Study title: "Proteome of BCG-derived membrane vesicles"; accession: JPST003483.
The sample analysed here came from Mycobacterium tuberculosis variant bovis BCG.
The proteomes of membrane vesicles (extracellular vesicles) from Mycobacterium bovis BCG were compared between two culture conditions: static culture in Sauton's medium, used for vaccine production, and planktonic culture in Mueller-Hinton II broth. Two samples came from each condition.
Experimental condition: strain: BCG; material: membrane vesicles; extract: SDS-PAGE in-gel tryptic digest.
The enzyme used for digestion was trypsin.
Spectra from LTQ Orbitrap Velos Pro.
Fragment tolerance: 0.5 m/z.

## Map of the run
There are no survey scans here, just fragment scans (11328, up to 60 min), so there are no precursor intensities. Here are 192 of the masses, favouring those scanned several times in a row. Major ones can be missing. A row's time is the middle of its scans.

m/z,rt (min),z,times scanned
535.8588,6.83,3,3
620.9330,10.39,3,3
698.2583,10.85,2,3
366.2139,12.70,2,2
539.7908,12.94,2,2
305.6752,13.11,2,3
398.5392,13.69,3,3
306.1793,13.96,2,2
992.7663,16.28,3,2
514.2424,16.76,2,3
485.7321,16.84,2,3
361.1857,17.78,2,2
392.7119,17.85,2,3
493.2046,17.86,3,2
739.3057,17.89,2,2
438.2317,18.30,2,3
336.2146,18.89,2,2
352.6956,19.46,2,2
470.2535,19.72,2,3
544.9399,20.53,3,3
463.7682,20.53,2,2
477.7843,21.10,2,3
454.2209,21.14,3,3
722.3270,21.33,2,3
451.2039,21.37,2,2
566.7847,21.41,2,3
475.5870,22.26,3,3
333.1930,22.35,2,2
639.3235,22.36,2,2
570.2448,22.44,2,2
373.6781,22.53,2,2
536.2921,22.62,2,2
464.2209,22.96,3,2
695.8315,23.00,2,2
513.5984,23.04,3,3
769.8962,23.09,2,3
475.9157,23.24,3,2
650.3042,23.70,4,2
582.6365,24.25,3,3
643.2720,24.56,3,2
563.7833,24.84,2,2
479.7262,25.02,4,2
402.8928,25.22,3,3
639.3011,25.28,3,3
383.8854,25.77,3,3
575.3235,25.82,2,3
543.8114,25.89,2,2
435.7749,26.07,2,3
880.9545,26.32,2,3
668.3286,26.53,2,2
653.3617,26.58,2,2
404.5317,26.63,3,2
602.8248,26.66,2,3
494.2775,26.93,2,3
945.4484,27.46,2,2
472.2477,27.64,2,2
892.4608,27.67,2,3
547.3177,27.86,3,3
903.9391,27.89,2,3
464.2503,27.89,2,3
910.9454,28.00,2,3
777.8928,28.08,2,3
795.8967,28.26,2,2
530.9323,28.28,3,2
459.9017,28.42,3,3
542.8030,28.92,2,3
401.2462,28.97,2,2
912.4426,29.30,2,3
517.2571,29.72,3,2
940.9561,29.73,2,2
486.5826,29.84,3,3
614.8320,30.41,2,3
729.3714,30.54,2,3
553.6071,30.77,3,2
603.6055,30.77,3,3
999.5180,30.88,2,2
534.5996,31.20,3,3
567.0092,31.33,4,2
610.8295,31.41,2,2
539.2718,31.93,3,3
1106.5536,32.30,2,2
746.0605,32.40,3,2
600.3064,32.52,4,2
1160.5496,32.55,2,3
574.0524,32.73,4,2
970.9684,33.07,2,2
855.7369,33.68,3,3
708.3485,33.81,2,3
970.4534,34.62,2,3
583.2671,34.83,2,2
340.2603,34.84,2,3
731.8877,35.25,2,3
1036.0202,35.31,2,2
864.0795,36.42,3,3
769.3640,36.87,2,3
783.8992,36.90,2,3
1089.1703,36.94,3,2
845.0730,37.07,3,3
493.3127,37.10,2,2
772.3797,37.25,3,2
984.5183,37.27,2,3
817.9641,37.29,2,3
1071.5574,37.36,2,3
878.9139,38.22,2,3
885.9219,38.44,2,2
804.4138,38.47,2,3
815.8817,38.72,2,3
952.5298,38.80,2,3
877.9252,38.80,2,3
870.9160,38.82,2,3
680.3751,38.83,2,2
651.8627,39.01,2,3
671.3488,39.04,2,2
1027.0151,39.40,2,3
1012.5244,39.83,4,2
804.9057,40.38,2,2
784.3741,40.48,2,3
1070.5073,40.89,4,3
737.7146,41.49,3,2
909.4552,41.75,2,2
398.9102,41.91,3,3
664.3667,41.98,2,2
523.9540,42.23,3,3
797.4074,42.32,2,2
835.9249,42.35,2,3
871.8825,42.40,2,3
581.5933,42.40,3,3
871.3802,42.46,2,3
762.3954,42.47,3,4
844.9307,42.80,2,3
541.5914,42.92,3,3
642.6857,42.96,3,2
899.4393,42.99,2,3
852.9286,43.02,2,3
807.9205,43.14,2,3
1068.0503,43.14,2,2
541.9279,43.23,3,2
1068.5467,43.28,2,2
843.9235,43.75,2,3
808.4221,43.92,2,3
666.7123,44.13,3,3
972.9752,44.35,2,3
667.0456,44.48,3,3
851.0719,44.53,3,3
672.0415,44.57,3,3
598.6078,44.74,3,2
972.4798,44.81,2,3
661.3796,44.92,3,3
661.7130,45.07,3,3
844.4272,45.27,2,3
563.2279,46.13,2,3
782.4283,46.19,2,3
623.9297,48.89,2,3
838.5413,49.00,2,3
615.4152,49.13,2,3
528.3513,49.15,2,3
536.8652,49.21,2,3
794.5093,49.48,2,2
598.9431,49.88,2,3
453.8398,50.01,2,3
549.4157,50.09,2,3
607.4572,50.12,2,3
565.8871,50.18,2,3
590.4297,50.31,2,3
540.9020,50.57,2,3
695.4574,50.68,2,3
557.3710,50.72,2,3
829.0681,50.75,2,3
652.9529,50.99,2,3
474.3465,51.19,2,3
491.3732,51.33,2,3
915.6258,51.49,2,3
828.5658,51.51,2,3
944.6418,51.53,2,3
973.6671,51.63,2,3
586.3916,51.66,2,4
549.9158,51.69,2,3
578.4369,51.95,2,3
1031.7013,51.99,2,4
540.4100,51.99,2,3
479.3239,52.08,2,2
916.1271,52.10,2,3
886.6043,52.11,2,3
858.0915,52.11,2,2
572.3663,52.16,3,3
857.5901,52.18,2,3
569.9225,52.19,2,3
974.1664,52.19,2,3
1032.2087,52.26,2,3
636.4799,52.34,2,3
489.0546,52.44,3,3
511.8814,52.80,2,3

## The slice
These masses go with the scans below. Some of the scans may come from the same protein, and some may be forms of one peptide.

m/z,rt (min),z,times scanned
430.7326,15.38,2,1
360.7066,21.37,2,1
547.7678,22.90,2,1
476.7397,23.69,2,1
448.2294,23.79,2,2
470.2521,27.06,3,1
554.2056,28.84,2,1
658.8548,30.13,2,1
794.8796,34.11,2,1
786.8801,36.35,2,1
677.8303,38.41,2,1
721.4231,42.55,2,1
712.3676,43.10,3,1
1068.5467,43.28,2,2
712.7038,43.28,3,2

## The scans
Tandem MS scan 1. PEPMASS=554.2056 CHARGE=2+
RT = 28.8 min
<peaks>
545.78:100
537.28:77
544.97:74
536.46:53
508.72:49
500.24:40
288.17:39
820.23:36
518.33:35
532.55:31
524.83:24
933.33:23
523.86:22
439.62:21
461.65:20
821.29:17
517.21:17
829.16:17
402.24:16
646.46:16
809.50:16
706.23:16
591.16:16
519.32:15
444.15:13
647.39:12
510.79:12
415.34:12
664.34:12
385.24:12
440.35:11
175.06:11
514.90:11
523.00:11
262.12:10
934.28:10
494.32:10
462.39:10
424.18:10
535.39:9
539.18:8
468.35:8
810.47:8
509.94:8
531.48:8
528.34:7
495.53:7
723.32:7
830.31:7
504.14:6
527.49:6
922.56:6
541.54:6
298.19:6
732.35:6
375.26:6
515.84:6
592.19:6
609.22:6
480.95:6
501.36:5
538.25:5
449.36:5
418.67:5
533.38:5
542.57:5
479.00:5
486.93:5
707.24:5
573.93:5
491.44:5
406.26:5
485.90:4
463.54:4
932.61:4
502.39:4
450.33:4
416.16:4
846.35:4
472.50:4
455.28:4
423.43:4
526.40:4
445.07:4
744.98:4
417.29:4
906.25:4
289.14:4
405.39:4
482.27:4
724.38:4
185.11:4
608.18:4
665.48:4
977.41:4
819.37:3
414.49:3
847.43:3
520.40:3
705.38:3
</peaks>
Leading candidate: FNEFDNLR plus an iron(III) ion in place of three protons (+52.911 Da), site not determined [good, 90%]
Labelled peaks: 175.06 (y1) | 262.12 (b2) | 288.17 (y2) | 385.24 (y3-NH3) | 402.24 (y3) | 444.15 (b3) | 445.07 (b3 iso1) | 500.24 (y4-NH3) | 501.36 (y4-NH3 iso1) | 517.21 (y4) | 544.97 (precursor-H2O^2) | 591.16 (b4) | 592.19 (b4 iso1) | 664.34 (y5) | 665.48 (y5 iso1) | 706.23 (b5) | 707.24 (b5 iso1) | 820.23 (b6) | 821.29 (b6 iso1) | 846.35 (y6) | 933.33 (b7) | 934.28 (b7 iso1)

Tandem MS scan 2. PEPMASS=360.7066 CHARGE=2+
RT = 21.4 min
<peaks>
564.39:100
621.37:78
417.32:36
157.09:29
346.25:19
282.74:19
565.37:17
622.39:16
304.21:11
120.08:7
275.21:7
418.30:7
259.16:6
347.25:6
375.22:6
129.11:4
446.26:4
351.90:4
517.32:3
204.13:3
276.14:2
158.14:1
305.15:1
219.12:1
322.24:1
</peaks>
Leading candidate: VGFAAAGK [firm, 99%]
Labelled peaks: 120.08 (immonium F) | 157.09 (b2) | 204.13 (y2) | 275.21 (y3) | 282.74 (y6^2) | 304.21 (b3) | 346.25 (y4) | 351.90 (precursor-H2O^2) | 375.22 (b4) | 417.32 (y5) | 446.26 (b5) | 517.32 (b6) | 564.39 (y6) | 565.37 (y6 iso1) | 621.37 (y7) | 622.39 (y7 iso1)

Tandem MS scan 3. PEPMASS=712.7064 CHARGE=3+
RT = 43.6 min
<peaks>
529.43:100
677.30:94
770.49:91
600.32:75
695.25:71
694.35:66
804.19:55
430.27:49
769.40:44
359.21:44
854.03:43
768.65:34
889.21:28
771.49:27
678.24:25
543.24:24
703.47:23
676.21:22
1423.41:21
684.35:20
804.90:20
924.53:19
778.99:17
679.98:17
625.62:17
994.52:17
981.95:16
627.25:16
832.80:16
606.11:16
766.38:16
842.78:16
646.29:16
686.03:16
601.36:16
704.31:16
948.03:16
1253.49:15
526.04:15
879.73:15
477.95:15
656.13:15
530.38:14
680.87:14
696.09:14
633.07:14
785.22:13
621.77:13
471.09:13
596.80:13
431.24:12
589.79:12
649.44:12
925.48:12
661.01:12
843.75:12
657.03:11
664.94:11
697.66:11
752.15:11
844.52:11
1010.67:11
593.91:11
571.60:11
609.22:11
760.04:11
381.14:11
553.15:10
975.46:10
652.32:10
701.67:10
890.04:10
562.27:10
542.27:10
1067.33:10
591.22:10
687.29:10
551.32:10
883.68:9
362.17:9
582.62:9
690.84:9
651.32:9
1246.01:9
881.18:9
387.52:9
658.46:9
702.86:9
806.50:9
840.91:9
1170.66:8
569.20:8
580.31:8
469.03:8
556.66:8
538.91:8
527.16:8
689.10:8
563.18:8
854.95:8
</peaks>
Leading candidate: ESYAEN[Deamidated]ASLTDALGIAVAALR [good, 85%]
Labelled peaks: 359.21 (y3) | 362.17 (b3-H2O) | 430.27 (y4) | 431.24 (y4 iso1) | 477.95 (y10^2) | 529.43 (y5) | 530.38 (y5 iso1) | 580.31 (b5) | 600.32 (y6) | 601.36 (y6 iso1) | 627.25 (b12^2) | 686.03 (y14^2) | 695.25 (b6) | 696.09 (b6 iso1) | 766.38 (b7) | 768.65 (b15^2) | 770.49 (y8) | 771.49 (y8 iso1) | 778.99 (y16^2) | 804.19 (b16^2) | 854.03 (b17^2) | 883.68 (y9) | 1170.66 (y12) | 1253.49 (b12)

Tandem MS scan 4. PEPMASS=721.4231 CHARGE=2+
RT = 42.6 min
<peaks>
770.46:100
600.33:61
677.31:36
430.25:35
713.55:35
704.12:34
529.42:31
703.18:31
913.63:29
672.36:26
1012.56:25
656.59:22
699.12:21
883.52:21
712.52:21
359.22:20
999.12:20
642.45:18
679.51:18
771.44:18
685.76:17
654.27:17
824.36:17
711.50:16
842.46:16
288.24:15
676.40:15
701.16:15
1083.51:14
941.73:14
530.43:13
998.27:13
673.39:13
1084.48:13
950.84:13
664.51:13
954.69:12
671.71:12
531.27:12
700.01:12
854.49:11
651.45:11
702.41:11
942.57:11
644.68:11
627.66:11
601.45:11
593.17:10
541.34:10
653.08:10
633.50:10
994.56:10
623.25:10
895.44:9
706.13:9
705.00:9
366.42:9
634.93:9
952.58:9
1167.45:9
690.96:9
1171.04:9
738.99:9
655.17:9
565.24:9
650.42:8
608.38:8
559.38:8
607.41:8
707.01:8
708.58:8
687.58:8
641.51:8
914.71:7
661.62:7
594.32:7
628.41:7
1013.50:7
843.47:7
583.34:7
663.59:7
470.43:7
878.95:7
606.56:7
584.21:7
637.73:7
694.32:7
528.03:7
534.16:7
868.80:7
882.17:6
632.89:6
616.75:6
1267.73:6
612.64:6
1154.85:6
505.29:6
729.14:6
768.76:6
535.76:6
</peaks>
Relative to scan 3, the neutral mass is about 694.27 Da lighter. The peaks in common include that scan's y3, y4, y5, y6, y8 and y9. Shifted by that mass: that scan's b12 to 559.38 (b6 here).
Leading candidate: ASLTDALGIAVAALR [firm, 99%]
Labelled peaks: 288.24 (y2) | 359.22 (y3) | 430.25 (y4) | 529.42 (y5) | 530.43 (y5 iso1) | 541.34 (b6-H2O) | 559.38 (b6) | 583.34 (y6-NH3) | 600.33 (y6) | 601.45 (y6 iso1) | 642.45 (y13^2) | 654.27 (b7-H2O) | 655.17 (b7-H2O iso1) | 672.36 (b7) | 673.39 (b7 iso1) | 712.52 (precursor-H2O^2) | 713.55 (y7) | 770.46 (y8) | 771.44 (y8 iso1) | 824.36 (b9-H2O) | 842.46 (b9) | 843.47 (b9 iso1) | 883.52 (y9) | 895.44 (b10-H2O) | 913.63 (b10) | 914.71 (b10 iso1) | 954.69 (y10) | 994.56 (b11-H2O) | 1012.56 (b11) | 1013.50 (b11 iso1) | 1083.51 (b12) | 1267.73 (b14)

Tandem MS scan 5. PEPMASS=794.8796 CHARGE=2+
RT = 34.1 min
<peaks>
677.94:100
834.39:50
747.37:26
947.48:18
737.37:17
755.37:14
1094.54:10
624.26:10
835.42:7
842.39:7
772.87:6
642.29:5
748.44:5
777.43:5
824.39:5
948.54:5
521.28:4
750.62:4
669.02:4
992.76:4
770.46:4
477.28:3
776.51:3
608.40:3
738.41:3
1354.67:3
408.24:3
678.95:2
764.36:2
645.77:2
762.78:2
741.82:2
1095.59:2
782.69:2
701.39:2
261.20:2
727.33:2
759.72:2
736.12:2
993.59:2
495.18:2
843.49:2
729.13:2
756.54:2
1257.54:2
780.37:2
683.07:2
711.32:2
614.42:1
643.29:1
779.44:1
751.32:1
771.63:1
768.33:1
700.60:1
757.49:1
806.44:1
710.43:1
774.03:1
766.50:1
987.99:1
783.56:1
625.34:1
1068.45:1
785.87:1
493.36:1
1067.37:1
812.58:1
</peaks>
Leading candidate: SFPYFISPEQAM[Oxidation]R [firm, 99%]
Labelled peaks: 477.28 (b4-H2O) | 521.28 (y4) | 624.26 (b5-H2O) | 625.34 (b5-H2O iso1) | 642.29 (b5) | 643.29 (b5 iso1) | 677.94 (y11^2) | 737.37 (b6-H2O) | 747.37 (y6) | 748.44 (y6 iso1) | 755.37 (b6) | 756.54 (b6 iso1) | 824.39 (b7-H2O) | 834.39 (y7) | 835.42 (y7 iso1) | 842.39 (b7) | 843.49 (b7 iso1) | 947.48 (y8) | 948.54 (y8 iso1) | 1094.54 (y9) | 1095.59 (y9 iso1) | 1354.67 (y11)

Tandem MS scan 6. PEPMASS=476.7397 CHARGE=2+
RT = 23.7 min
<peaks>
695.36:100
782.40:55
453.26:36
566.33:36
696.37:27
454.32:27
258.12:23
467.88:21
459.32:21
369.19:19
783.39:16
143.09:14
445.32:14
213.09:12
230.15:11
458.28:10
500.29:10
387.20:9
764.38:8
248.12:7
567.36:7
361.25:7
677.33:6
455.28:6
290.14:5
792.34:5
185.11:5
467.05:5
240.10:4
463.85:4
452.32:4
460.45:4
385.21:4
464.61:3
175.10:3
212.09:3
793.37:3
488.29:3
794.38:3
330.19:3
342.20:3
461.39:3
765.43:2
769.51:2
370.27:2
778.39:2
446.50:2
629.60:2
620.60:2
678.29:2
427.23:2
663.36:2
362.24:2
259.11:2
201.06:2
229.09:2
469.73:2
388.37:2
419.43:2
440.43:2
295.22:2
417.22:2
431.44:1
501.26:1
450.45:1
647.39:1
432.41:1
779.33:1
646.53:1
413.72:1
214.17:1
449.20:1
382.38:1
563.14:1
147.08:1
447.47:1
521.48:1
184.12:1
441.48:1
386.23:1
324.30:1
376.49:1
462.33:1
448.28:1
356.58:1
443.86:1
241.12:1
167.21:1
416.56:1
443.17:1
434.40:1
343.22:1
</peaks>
Leading candidate: [Carbamidomethyl]-ISELYDR [fair, 75%]
Labelled peaks: 143.09 (a1) | 175.10 (y1) | 230.15 (a2) | 240.10 (b2-H2O) | 258.12 (b2) | 290.14 (y2) | 369.19 (b3-H2O) | 370.27 (b3-H2O iso1) | 387.20 (b3) | 388.37 (b3 iso1) | 453.26 (y3) | 467.88 (precursor-H2O^2) | 500.29 (b4) | 501.26 (b4 iso1) | 566.33 (y4) | 567.36 (y4 iso1) | 677.33 (y5-H2O) | 695.36 (y5) | 696.37 (y5 iso1) | 764.38 (y6-H2O) | 778.39 (b6) | 779.33 (b6 iso1) | 782.40 (y6) | 783.39 (y6 iso1)

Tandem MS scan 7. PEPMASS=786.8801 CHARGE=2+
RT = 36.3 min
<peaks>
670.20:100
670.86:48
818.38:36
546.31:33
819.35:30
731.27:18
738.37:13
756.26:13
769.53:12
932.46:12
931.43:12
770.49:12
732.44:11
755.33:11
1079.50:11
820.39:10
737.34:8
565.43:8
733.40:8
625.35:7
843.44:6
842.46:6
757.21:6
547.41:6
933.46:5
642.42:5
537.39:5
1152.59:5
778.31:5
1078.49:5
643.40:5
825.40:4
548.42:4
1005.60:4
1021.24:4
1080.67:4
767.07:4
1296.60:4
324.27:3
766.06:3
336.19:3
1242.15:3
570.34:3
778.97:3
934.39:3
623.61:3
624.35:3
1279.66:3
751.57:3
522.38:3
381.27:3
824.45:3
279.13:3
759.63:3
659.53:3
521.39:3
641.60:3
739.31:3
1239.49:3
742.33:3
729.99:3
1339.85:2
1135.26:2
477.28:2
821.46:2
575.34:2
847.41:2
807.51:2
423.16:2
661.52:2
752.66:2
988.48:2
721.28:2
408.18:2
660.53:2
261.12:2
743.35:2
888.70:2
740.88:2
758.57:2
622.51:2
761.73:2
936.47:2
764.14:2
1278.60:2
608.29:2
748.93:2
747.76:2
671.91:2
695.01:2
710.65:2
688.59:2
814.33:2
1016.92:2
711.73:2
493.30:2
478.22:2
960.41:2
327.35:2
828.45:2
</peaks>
Against scan 5, this peptide measures about 16.00 Da lighter. Recurring here: scan 5's b6 and b7. Moved by the same mass, divided by the ion's charge: scan 5's y6 to 731.27, y7 to 818.38, y8 to 931.43, y9 to 1078.49, y11^2 to 670.20.
Leading candidate: SFPYFISPEQAMR [firm, 99%]
Labelled peaks: 477.28 (b4-H2O) | 624.35 (b5-H2O) | 670.20 (y11^2) | 731.27 (y6) | 737.34 (b6-H2O) | 738.37 (b6-NH3) | 739.31 (b6-NH3 iso1) | 755.33 (b6) | 818.38 (y7) | 824.45 (b7-H2O) | 842.46 (b7) | 931.43 (y8) | 1078.49 (y9)

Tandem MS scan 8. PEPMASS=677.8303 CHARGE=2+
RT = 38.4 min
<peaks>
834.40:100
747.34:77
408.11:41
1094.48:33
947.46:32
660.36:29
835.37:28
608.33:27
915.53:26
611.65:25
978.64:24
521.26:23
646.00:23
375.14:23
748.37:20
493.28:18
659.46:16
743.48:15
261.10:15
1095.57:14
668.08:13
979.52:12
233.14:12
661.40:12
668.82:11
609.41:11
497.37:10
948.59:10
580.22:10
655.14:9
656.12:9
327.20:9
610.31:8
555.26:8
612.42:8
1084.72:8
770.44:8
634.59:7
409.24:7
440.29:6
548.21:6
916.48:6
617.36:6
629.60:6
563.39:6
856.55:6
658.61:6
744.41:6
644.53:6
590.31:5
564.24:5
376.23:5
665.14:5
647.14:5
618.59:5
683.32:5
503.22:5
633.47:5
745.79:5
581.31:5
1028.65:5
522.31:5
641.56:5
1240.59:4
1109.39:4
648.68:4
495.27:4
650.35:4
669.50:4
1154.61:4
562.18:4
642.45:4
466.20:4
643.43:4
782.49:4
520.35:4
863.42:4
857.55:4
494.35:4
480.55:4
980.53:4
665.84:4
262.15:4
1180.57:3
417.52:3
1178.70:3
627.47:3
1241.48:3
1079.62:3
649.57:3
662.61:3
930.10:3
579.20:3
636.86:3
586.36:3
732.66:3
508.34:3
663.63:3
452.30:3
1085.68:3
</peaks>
Against scan 5, the neutral mass is about 234.10 Da lighter. The peaks in common include scan 5's y6, y7, y8 and y9. Shifted by that mass: scan 5's b5 to 408.11 (b3 here), b7 to 608.33 (b5 here).
Leading candidate: PYFISPEQAM[Oxidation]R [firm, 99%]
Labelled peaks: 233.14 (a2) | 261.10 (b2) | 375.14 (y3-H2O) | 408.11 (b3) | 409.24 (b3 iso1) | 493.28 (a4) | 521.26 (y4 or b4) | 590.31 (b5-H2O) | 608.33 (b5) | 609.41 (b5 iso1) | 650.35 (y5) | 668.82 (precursor-H2O^2) | 747.34 (y6) | 748.37 (y6 iso1) | 834.40 (y7) | 835.37 (y7 iso1) | 947.46 (y8) | 948.59 (y8 iso1) | 1094.48 (y9) | 1095.57 (y9 iso1) | 1180.57 (b10) | 1240.59 (y10-NH3) | 1241.48 (y10-NH3 iso1)

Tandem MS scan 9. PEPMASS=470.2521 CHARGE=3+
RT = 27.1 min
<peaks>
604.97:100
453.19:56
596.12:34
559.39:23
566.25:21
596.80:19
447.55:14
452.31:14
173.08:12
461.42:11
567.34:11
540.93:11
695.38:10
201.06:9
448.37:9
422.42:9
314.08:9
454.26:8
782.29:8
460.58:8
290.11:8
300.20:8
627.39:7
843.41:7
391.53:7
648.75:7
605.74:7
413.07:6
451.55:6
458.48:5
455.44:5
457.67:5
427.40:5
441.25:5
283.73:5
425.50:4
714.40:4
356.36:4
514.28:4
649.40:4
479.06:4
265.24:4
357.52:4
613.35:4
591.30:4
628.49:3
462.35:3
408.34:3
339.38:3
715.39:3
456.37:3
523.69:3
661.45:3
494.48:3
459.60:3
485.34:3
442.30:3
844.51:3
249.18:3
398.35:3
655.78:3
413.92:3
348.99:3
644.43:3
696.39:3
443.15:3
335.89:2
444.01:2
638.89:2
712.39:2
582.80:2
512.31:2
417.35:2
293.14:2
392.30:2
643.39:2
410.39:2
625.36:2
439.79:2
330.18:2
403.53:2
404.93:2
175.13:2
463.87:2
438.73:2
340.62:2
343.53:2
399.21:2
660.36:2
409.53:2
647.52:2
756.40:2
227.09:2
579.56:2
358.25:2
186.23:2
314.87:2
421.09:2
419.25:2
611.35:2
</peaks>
Leading candidate: SLQK[Carbamidomethyl]ISELYDR [fair, 70%]
Labelled peaks: 173.08 (a2) | 175.13 (y1) | 201.06 (b2) | 290.11 (y2) | 314.08 (b5^2) | 422.42 (b7^2) | 453.19 (y3) | 454.26 (y3 iso1) | 514.28 (b4) | 540.93 (y8^2) | 566.25 (y4) | 596.12 (y9-H2O^2 or y9-NH3^2) | 604.97 (y9^2) | 627.39 (b5) | 628.49 (b5 iso1) | 695.38 (y5) | 714.40 (b6) | 782.29 (y6) | 843.41 (b7) | 844.51 (b7 iso1)

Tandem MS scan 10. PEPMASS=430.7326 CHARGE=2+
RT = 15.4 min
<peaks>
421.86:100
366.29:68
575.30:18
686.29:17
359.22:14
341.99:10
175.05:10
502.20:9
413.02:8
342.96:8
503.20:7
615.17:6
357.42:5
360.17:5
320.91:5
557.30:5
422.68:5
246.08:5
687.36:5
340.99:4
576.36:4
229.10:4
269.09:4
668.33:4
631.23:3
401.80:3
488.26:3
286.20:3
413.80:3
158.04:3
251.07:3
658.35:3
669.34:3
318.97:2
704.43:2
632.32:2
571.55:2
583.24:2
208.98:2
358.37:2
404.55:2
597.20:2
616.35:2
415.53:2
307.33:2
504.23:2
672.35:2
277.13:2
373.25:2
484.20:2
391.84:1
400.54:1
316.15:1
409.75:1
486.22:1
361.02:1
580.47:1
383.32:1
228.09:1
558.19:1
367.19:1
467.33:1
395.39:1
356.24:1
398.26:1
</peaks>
Leading candidate: ERSELAR [firm, 99%]
Labelled peaks: 158.04 (y1-NH3) | 175.05 (y1) | 229.10 (y2-NH3) | 246.08 (y2) | 269.09 (b2-NH3) | 286.20 (b2) | 359.22 (y3) | 366.29 (y6^2) | 421.86 (precursor-H2O^2) | 488.26 (y4) | 502.20 (b4) | 557.30 (y5-H2O) | 558.19 (y5-H2O iso1) | 575.30 (y5) | 576.36 (y5 iso1) | 615.17 (b5) | 616.35 (b5 iso1) | 658.35 (a6) | 668.33 (b6-H2O) | 686.29 (b6) | 687.36 (b6 iso1)

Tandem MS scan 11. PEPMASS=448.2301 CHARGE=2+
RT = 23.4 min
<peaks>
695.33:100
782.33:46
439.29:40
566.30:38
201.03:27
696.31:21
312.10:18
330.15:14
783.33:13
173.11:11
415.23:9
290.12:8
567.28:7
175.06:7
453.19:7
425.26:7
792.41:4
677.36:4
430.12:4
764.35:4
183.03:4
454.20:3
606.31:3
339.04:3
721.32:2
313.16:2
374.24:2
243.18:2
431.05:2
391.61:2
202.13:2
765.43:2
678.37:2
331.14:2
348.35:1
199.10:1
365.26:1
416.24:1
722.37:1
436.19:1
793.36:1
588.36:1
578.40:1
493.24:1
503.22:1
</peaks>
Leading candidate: ISELYDR [firm, 99%]
Labelled peaks: 173.11 (a2) | 175.06 (y1) | 183.03 (b2-H2O) | 201.03 (b2) | 290.12 (y2) | 312.10 (b3-H2O) | 330.15 (b3) | 415.23 (a4) | 425.26 (b4-H2O) | 439.29 (precursor-H2O^2) | 453.19 (y3) | 566.30 (y4) | 567.28 (y4 iso1) | 606.31 (b5) | 677.36 (y5-H2O) | 695.33 (y5) | 696.31 (y5 iso1) | 721.32 (b6) | 722.37 (b6 iso1) | 764.35 (y6-H2O) | 765.43 (y6-H2O iso1) | 782.33 (y6) | 783.33 (y6 iso1)

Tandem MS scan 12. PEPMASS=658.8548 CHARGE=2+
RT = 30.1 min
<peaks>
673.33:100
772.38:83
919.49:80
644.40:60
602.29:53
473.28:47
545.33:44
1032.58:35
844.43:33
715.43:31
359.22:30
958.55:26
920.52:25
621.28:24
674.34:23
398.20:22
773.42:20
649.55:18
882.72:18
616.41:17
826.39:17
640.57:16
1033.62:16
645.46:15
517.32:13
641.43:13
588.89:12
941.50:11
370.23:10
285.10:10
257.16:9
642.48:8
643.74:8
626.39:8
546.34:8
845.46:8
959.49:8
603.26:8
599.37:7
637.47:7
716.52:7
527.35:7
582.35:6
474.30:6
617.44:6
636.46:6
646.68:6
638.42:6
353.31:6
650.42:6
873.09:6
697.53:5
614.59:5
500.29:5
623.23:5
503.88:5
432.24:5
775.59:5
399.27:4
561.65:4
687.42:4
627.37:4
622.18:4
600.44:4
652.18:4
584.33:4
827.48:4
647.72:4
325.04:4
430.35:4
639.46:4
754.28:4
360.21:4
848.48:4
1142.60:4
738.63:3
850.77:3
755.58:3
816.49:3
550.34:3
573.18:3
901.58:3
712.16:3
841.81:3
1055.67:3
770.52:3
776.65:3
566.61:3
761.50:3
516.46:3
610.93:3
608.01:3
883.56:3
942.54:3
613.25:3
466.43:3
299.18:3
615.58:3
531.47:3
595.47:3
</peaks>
Leading candidate: AGGVLFVAENPSR [firm, 99%]
Labelled peaks: 257.16 (a4) | 285.10 (b4) | 359.22 (y3) | 360.21 (y3 iso1) | 370.23 (a5) | 398.20 (b5) | 399.27 (b5 iso1) | 473.28 (y4) | 474.30 (y4 iso1) | 527.35 (b6-H2O) | 545.33 (b6) | 546.34 (b6 iso1) | 584.33 (y5-H2O) | 602.29 (y5) | 603.26 (y5 iso1) | 616.41 (a7) | 626.39 (b7-H2O) | 627.37 (b7-H2O iso1) | 644.40 (b7) | 645.46 (b7 iso1) | 673.33 (y6) | 674.34 (y6 iso1) | 687.42 (a8) | 715.43 (b8) | 716.52 (b8 iso1) | 772.38 (y7) | 773.42 (y7 iso1) | 816.49 (a9) | 826.39 (b9-H2O) | 827.48 (b9-H2O iso1) | 844.43 (b9) | 845.46 (b9 iso1) | 919.49 (y8) | 920.52 (y8 iso1) | 941.50 (b10-NH3) | 942.54 (b10-NH3 iso1) | 958.55 (b10) | 959.49 (b10 iso1) | 1032.58 (y9) | 1033.62 (y9 iso1) | 1055.67 (b11) | 1142.60 (b12)

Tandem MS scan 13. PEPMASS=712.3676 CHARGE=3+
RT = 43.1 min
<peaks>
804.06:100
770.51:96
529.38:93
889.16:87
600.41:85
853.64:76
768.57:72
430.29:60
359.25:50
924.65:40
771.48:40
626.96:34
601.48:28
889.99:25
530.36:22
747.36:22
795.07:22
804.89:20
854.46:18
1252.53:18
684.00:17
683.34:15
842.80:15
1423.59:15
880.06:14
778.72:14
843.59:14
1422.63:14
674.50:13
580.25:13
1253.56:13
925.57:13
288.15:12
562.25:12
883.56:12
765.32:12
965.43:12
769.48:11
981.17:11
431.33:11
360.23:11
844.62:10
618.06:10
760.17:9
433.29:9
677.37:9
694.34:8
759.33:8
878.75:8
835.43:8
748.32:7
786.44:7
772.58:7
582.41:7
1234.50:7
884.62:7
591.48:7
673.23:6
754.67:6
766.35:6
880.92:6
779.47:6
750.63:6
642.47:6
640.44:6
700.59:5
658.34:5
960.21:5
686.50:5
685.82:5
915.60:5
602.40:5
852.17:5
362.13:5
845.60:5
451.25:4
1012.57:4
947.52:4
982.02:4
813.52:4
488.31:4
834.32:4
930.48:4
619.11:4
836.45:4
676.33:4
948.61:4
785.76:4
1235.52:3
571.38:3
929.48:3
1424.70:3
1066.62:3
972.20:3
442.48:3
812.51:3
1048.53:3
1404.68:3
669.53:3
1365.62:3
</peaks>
Compared with scan 3, this peptide measures about 1.02 Da lighter. Shared peaks include scan 3's y3, y4, y5, y6, y8, y9, y14^2 and y16^2.
Leading candidate: ESYAENASLTDALGIAVAALR [firm, 99%]
Labelled peaks: 288.15 (y2) | 359.25 (y3) | 360.23 (y3 iso1) | 362.13 (b3-H2O) | 430.29 (y4) | 431.33 (y4 iso1) | 451.25 (b4) | 529.38 (y5) | 530.36 (y5 iso1) | 562.25 (b5-H2O) | 580.25 (b5) | 600.41 (y6) | 601.48 (y6 iso1) | 618.06 (b12-H2O^2) | 626.96 (b12^2) | 642.47 (y13^2) | 674.50 (b13-H2O^2) | 676.33 (b6-H2O) | 683.34 (b13^2) | 685.82 (y14^2) | 694.34 (b6) | 747.36 (b7-H2O) | 765.32 (b7) | 766.35 (b7 iso1) | 768.57 (b15^2) | 770.51 (y8) | 771.48 (y8 iso1) | 778.72 (y16^2) | 795.07 (b16-H2O^2) | 804.06 (b16^2) | 842.80 (y17^2) | 853.64 (b17^2) | 880.06 (b18-H2O^2) | 883.56 (y9) | 884.62 (y9 iso1) | 889.16 (b18^2) | 924.65 (b19^2) | 947.52 (b9-H2O) | 960.21 (y19^2) | 965.43 (b9) | 981.17 (b20^2) | 1066.62 (b10) | 1234.50 (b12-H2O) | 1252.53 (b12) | 1253.56 (b12 iso1) | 1365.62 (b13) | 1404.68 (b14-H2O) | 1422.63 (b14) | 1423.59 (b14 iso1)

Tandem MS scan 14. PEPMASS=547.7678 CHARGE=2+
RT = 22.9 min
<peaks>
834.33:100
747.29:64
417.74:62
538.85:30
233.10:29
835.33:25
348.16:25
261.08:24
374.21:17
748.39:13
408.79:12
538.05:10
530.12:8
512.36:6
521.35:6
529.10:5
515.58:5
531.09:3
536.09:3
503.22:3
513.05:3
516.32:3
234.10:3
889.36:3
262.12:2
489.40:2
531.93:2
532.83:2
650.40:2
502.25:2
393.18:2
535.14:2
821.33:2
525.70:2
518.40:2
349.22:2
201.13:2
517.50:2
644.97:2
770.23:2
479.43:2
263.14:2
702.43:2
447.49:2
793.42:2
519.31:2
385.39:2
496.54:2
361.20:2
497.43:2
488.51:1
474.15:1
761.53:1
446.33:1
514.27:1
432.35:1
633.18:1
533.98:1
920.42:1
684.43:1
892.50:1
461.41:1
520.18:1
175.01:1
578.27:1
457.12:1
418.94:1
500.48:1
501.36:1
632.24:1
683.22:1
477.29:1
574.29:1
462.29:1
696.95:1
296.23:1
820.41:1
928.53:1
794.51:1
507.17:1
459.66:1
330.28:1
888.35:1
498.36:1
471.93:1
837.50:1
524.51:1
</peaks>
Compared with scan 8, this peptide measures about 260.12 Da lighter. Shared peaks include scan 8's y5, y6 and y7. Shifted by that mass: that scan's b5 to 348.16 (b3 here).
Leading candidate: FISPEQAM[Oxidation]R [firm, 99%]
Labelled peaks: 233.10 (a2) | 261.08 (b2) | 348.16 (b3) | 374.21 (y6^2) | 393.18 (y3) | 408.79 (y7-H2O^2) | 417.74 (y7^2) | 503.22 (y4-H2O) | 521.35 (y4) | 538.85 (precursor-H2O^2) | 650.40 (y5) | 747.29 (y6) | 748.39 (y6 iso1) | 834.33 (y7) | 835.33 (y7 iso1)

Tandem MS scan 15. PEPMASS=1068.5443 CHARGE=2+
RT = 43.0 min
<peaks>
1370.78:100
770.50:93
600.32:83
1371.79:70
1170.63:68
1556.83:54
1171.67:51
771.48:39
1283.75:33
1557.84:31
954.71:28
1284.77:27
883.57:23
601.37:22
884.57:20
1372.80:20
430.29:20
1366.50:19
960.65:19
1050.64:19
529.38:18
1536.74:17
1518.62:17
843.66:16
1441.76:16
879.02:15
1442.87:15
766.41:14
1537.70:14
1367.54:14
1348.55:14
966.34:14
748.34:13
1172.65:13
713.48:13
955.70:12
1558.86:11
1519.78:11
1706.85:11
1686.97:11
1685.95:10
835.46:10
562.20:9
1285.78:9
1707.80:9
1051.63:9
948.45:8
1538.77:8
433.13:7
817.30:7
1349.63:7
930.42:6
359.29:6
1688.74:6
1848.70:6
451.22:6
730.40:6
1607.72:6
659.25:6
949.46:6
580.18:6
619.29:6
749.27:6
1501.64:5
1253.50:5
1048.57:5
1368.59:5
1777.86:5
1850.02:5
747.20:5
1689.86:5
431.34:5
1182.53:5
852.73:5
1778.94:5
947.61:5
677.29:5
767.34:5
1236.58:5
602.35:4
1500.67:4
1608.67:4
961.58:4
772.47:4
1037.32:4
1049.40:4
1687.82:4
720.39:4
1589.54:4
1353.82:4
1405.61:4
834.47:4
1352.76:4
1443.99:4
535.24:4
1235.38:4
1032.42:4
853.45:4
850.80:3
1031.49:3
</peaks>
The same neutral mass as scan 3, at another charge. The peaks in common include that scan's b12, y3, y4, y5, y6, y8, y9 and y12.
Leading candidate: ESYAEN[Deamidated]ASLTDALGIAVAALR [good, 95%]
Labelled peaks: 359.29 (y3) | 430.29 (y4) | 431.34 (y4 iso1) | 433.13 (b4-H2O) | 451.22 (b4) | 529.38 (y5) | 535.24 (y11^2) | 562.20 (b5-H2O) | 580.18 (b5) | 600.32 (y6) | 601.37 (y6 iso1) | 677.29 (b6-H2O) | 713.48 (y7) | 748.34 (b7-H2O) | 766.41 (b7) | 767.34 (b7 iso1) | 770.50 (y8) | 771.48 (y8 iso1) | 843.66 (y17^2) | 853.45 (b8) | 879.02 (y18^2) | 883.57 (y9) | 948.45 (b9-H2O) | 954.71 (y10) | 955.70 (y10 iso1) | 960.65 (y19^2) | 966.34 (b9) | 1170.63 (y12) | 1171.67 (y12 iso1) | 1182.53 (b11) | 1236.58 (b12-NH3) | 1253.50 (b12) | 1283.75 (y13) | 1284.77 (y13 iso1) | 1348.55 (b13-H2O) | 1352.76 (y14-H2O) | 1353.82 (y14-NH3) | 1366.50 (b13) | 1367.54 (b13 iso1) | 1370.78 (y14) | 1371.79 (y14 iso1) | 1405.61 (b14-H2O) | 1441.76 (y15) | 1442.87 (y15 iso1) | 1518.62 (b15-H2O) | 1519.78 (b15-H2O iso1) | 1536.74 (b15) | 1537.70 (b15 iso1) | 1556.83 (y16) | 1557.84 (y16 iso1) | 1607.72 (b16) | 1608.67 (b16 iso1) | 1685.95 (y17) | 1686.97 (y17 iso1) | 1688.74 (b17-H2O) | 1706.85 (b17) | 1707.80 (b17 iso1) | 1777.86 (b18) | 1778.94 (b18 iso1)

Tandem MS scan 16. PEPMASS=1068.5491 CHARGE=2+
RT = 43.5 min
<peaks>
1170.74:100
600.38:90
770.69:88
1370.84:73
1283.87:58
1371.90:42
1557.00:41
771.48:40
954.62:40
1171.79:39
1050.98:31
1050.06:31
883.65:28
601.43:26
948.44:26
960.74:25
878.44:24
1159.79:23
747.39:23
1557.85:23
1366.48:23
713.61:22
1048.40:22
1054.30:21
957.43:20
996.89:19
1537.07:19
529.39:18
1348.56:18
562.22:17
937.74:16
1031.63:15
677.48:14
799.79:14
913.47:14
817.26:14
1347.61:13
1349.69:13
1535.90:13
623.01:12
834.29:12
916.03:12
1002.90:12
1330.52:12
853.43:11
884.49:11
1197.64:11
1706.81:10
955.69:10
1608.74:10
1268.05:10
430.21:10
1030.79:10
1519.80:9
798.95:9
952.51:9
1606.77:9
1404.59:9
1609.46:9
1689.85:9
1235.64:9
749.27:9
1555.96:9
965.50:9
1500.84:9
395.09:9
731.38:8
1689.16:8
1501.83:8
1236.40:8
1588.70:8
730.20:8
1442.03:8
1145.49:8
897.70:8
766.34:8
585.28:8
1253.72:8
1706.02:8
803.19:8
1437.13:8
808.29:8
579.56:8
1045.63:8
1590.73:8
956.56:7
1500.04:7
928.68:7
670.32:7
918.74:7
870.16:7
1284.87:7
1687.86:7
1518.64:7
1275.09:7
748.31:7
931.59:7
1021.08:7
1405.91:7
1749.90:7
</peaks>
Leading candidate: ESYAENASLTDALGIAVAALR with an M+1 precursor [tentative, 55%]; ESYAEN[Deamidated]ASLTDALGIAVAALR [speculative, 30%]
The 1 Da shift has two readings: isotope or deamidation.
Labelled peaks (best match): 430.21 (y4) | 529.39 (y5) | 562.22 (b5-H2O) | 600.38 (y6) | 601.43 (y6 iso1) | 713.61 (y7) | 747.39 (b7-H2O) | 770.69 (y8) | 883.65 (y9) | 884.49 (y9 iso1) | 948.44 (b9-NH3) | 954.62 (y10) | 955.69 (y10 iso1) | 965.50 (b9) | 1170.74 (y12) | 1171.79 (y12 iso1) | 1235.64 (b12-NH3) | 1283.87 (y13) | 1284.87 (y13 iso1) | 1347.61 (b13-H2O) | 1348.56 (b13-NH3) | 1349.69 (b13-NH3 iso1) | 1370.84 (y14) | 1371.90 (y14 iso1) | 1404.59 (b14-H2O) | 1442.03 (y15) | 1518.64 (b15-NH3) | 1535.90 (b15) | 1555.96 (y16) | 1606.77 (b16) | 1687.86 (b17-H2O) | 1706.02 (b17)

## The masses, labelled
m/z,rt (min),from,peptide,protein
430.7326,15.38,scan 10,ERSELAR,prcA
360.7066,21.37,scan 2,VGFAAAGK,prcA
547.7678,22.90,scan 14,FISPEQAM[Oxidation]R,prcA
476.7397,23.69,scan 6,[Carbamidomethyl]-ISELYDR (uncertain),"prcA, if the peptide is right"
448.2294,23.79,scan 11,ISELYDR,prcA
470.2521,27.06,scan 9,SLQK[Carbamidomethyl]ISELYDR (uncertain),"prcA, if the peptide is right"
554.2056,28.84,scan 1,"FNEFDNLR plus an iron(III) ion in place of three protons (+52.911 Da), site not determined",prcA
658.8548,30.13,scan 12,AGGVLFVAENPSR,prcA
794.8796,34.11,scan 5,SFPYFISPEQAM[Oxidation]R,prcA
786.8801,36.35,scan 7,SFPYFISPEQAMR,prcA
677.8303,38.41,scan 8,PYFISPEQAM[Oxidation]R,prcA
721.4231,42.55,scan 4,ASLTDALGIAVAALR,a variant or close relative of prcA
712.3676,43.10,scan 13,ESYAENASLTDALGIAVAALR,a variant or close relative of prcA
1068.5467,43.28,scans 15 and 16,ESYAEN[Deamidated]ASLTDALGIAVAALR,a variant or close relative of prcA
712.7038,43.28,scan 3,ESYAEN[Deamidated]ASLTDALGIAVAALR,a variant or close relative of prcA

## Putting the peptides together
- Scans 1, 2, 3, 4, 5, 7, 8, 10, 11, 12, 13, 14, 15 and 16: 10 peptides of Proteasome subunit alpha (prcA, P9WHU1) or of its close relatives. Scans 6 and 9 may belong here too.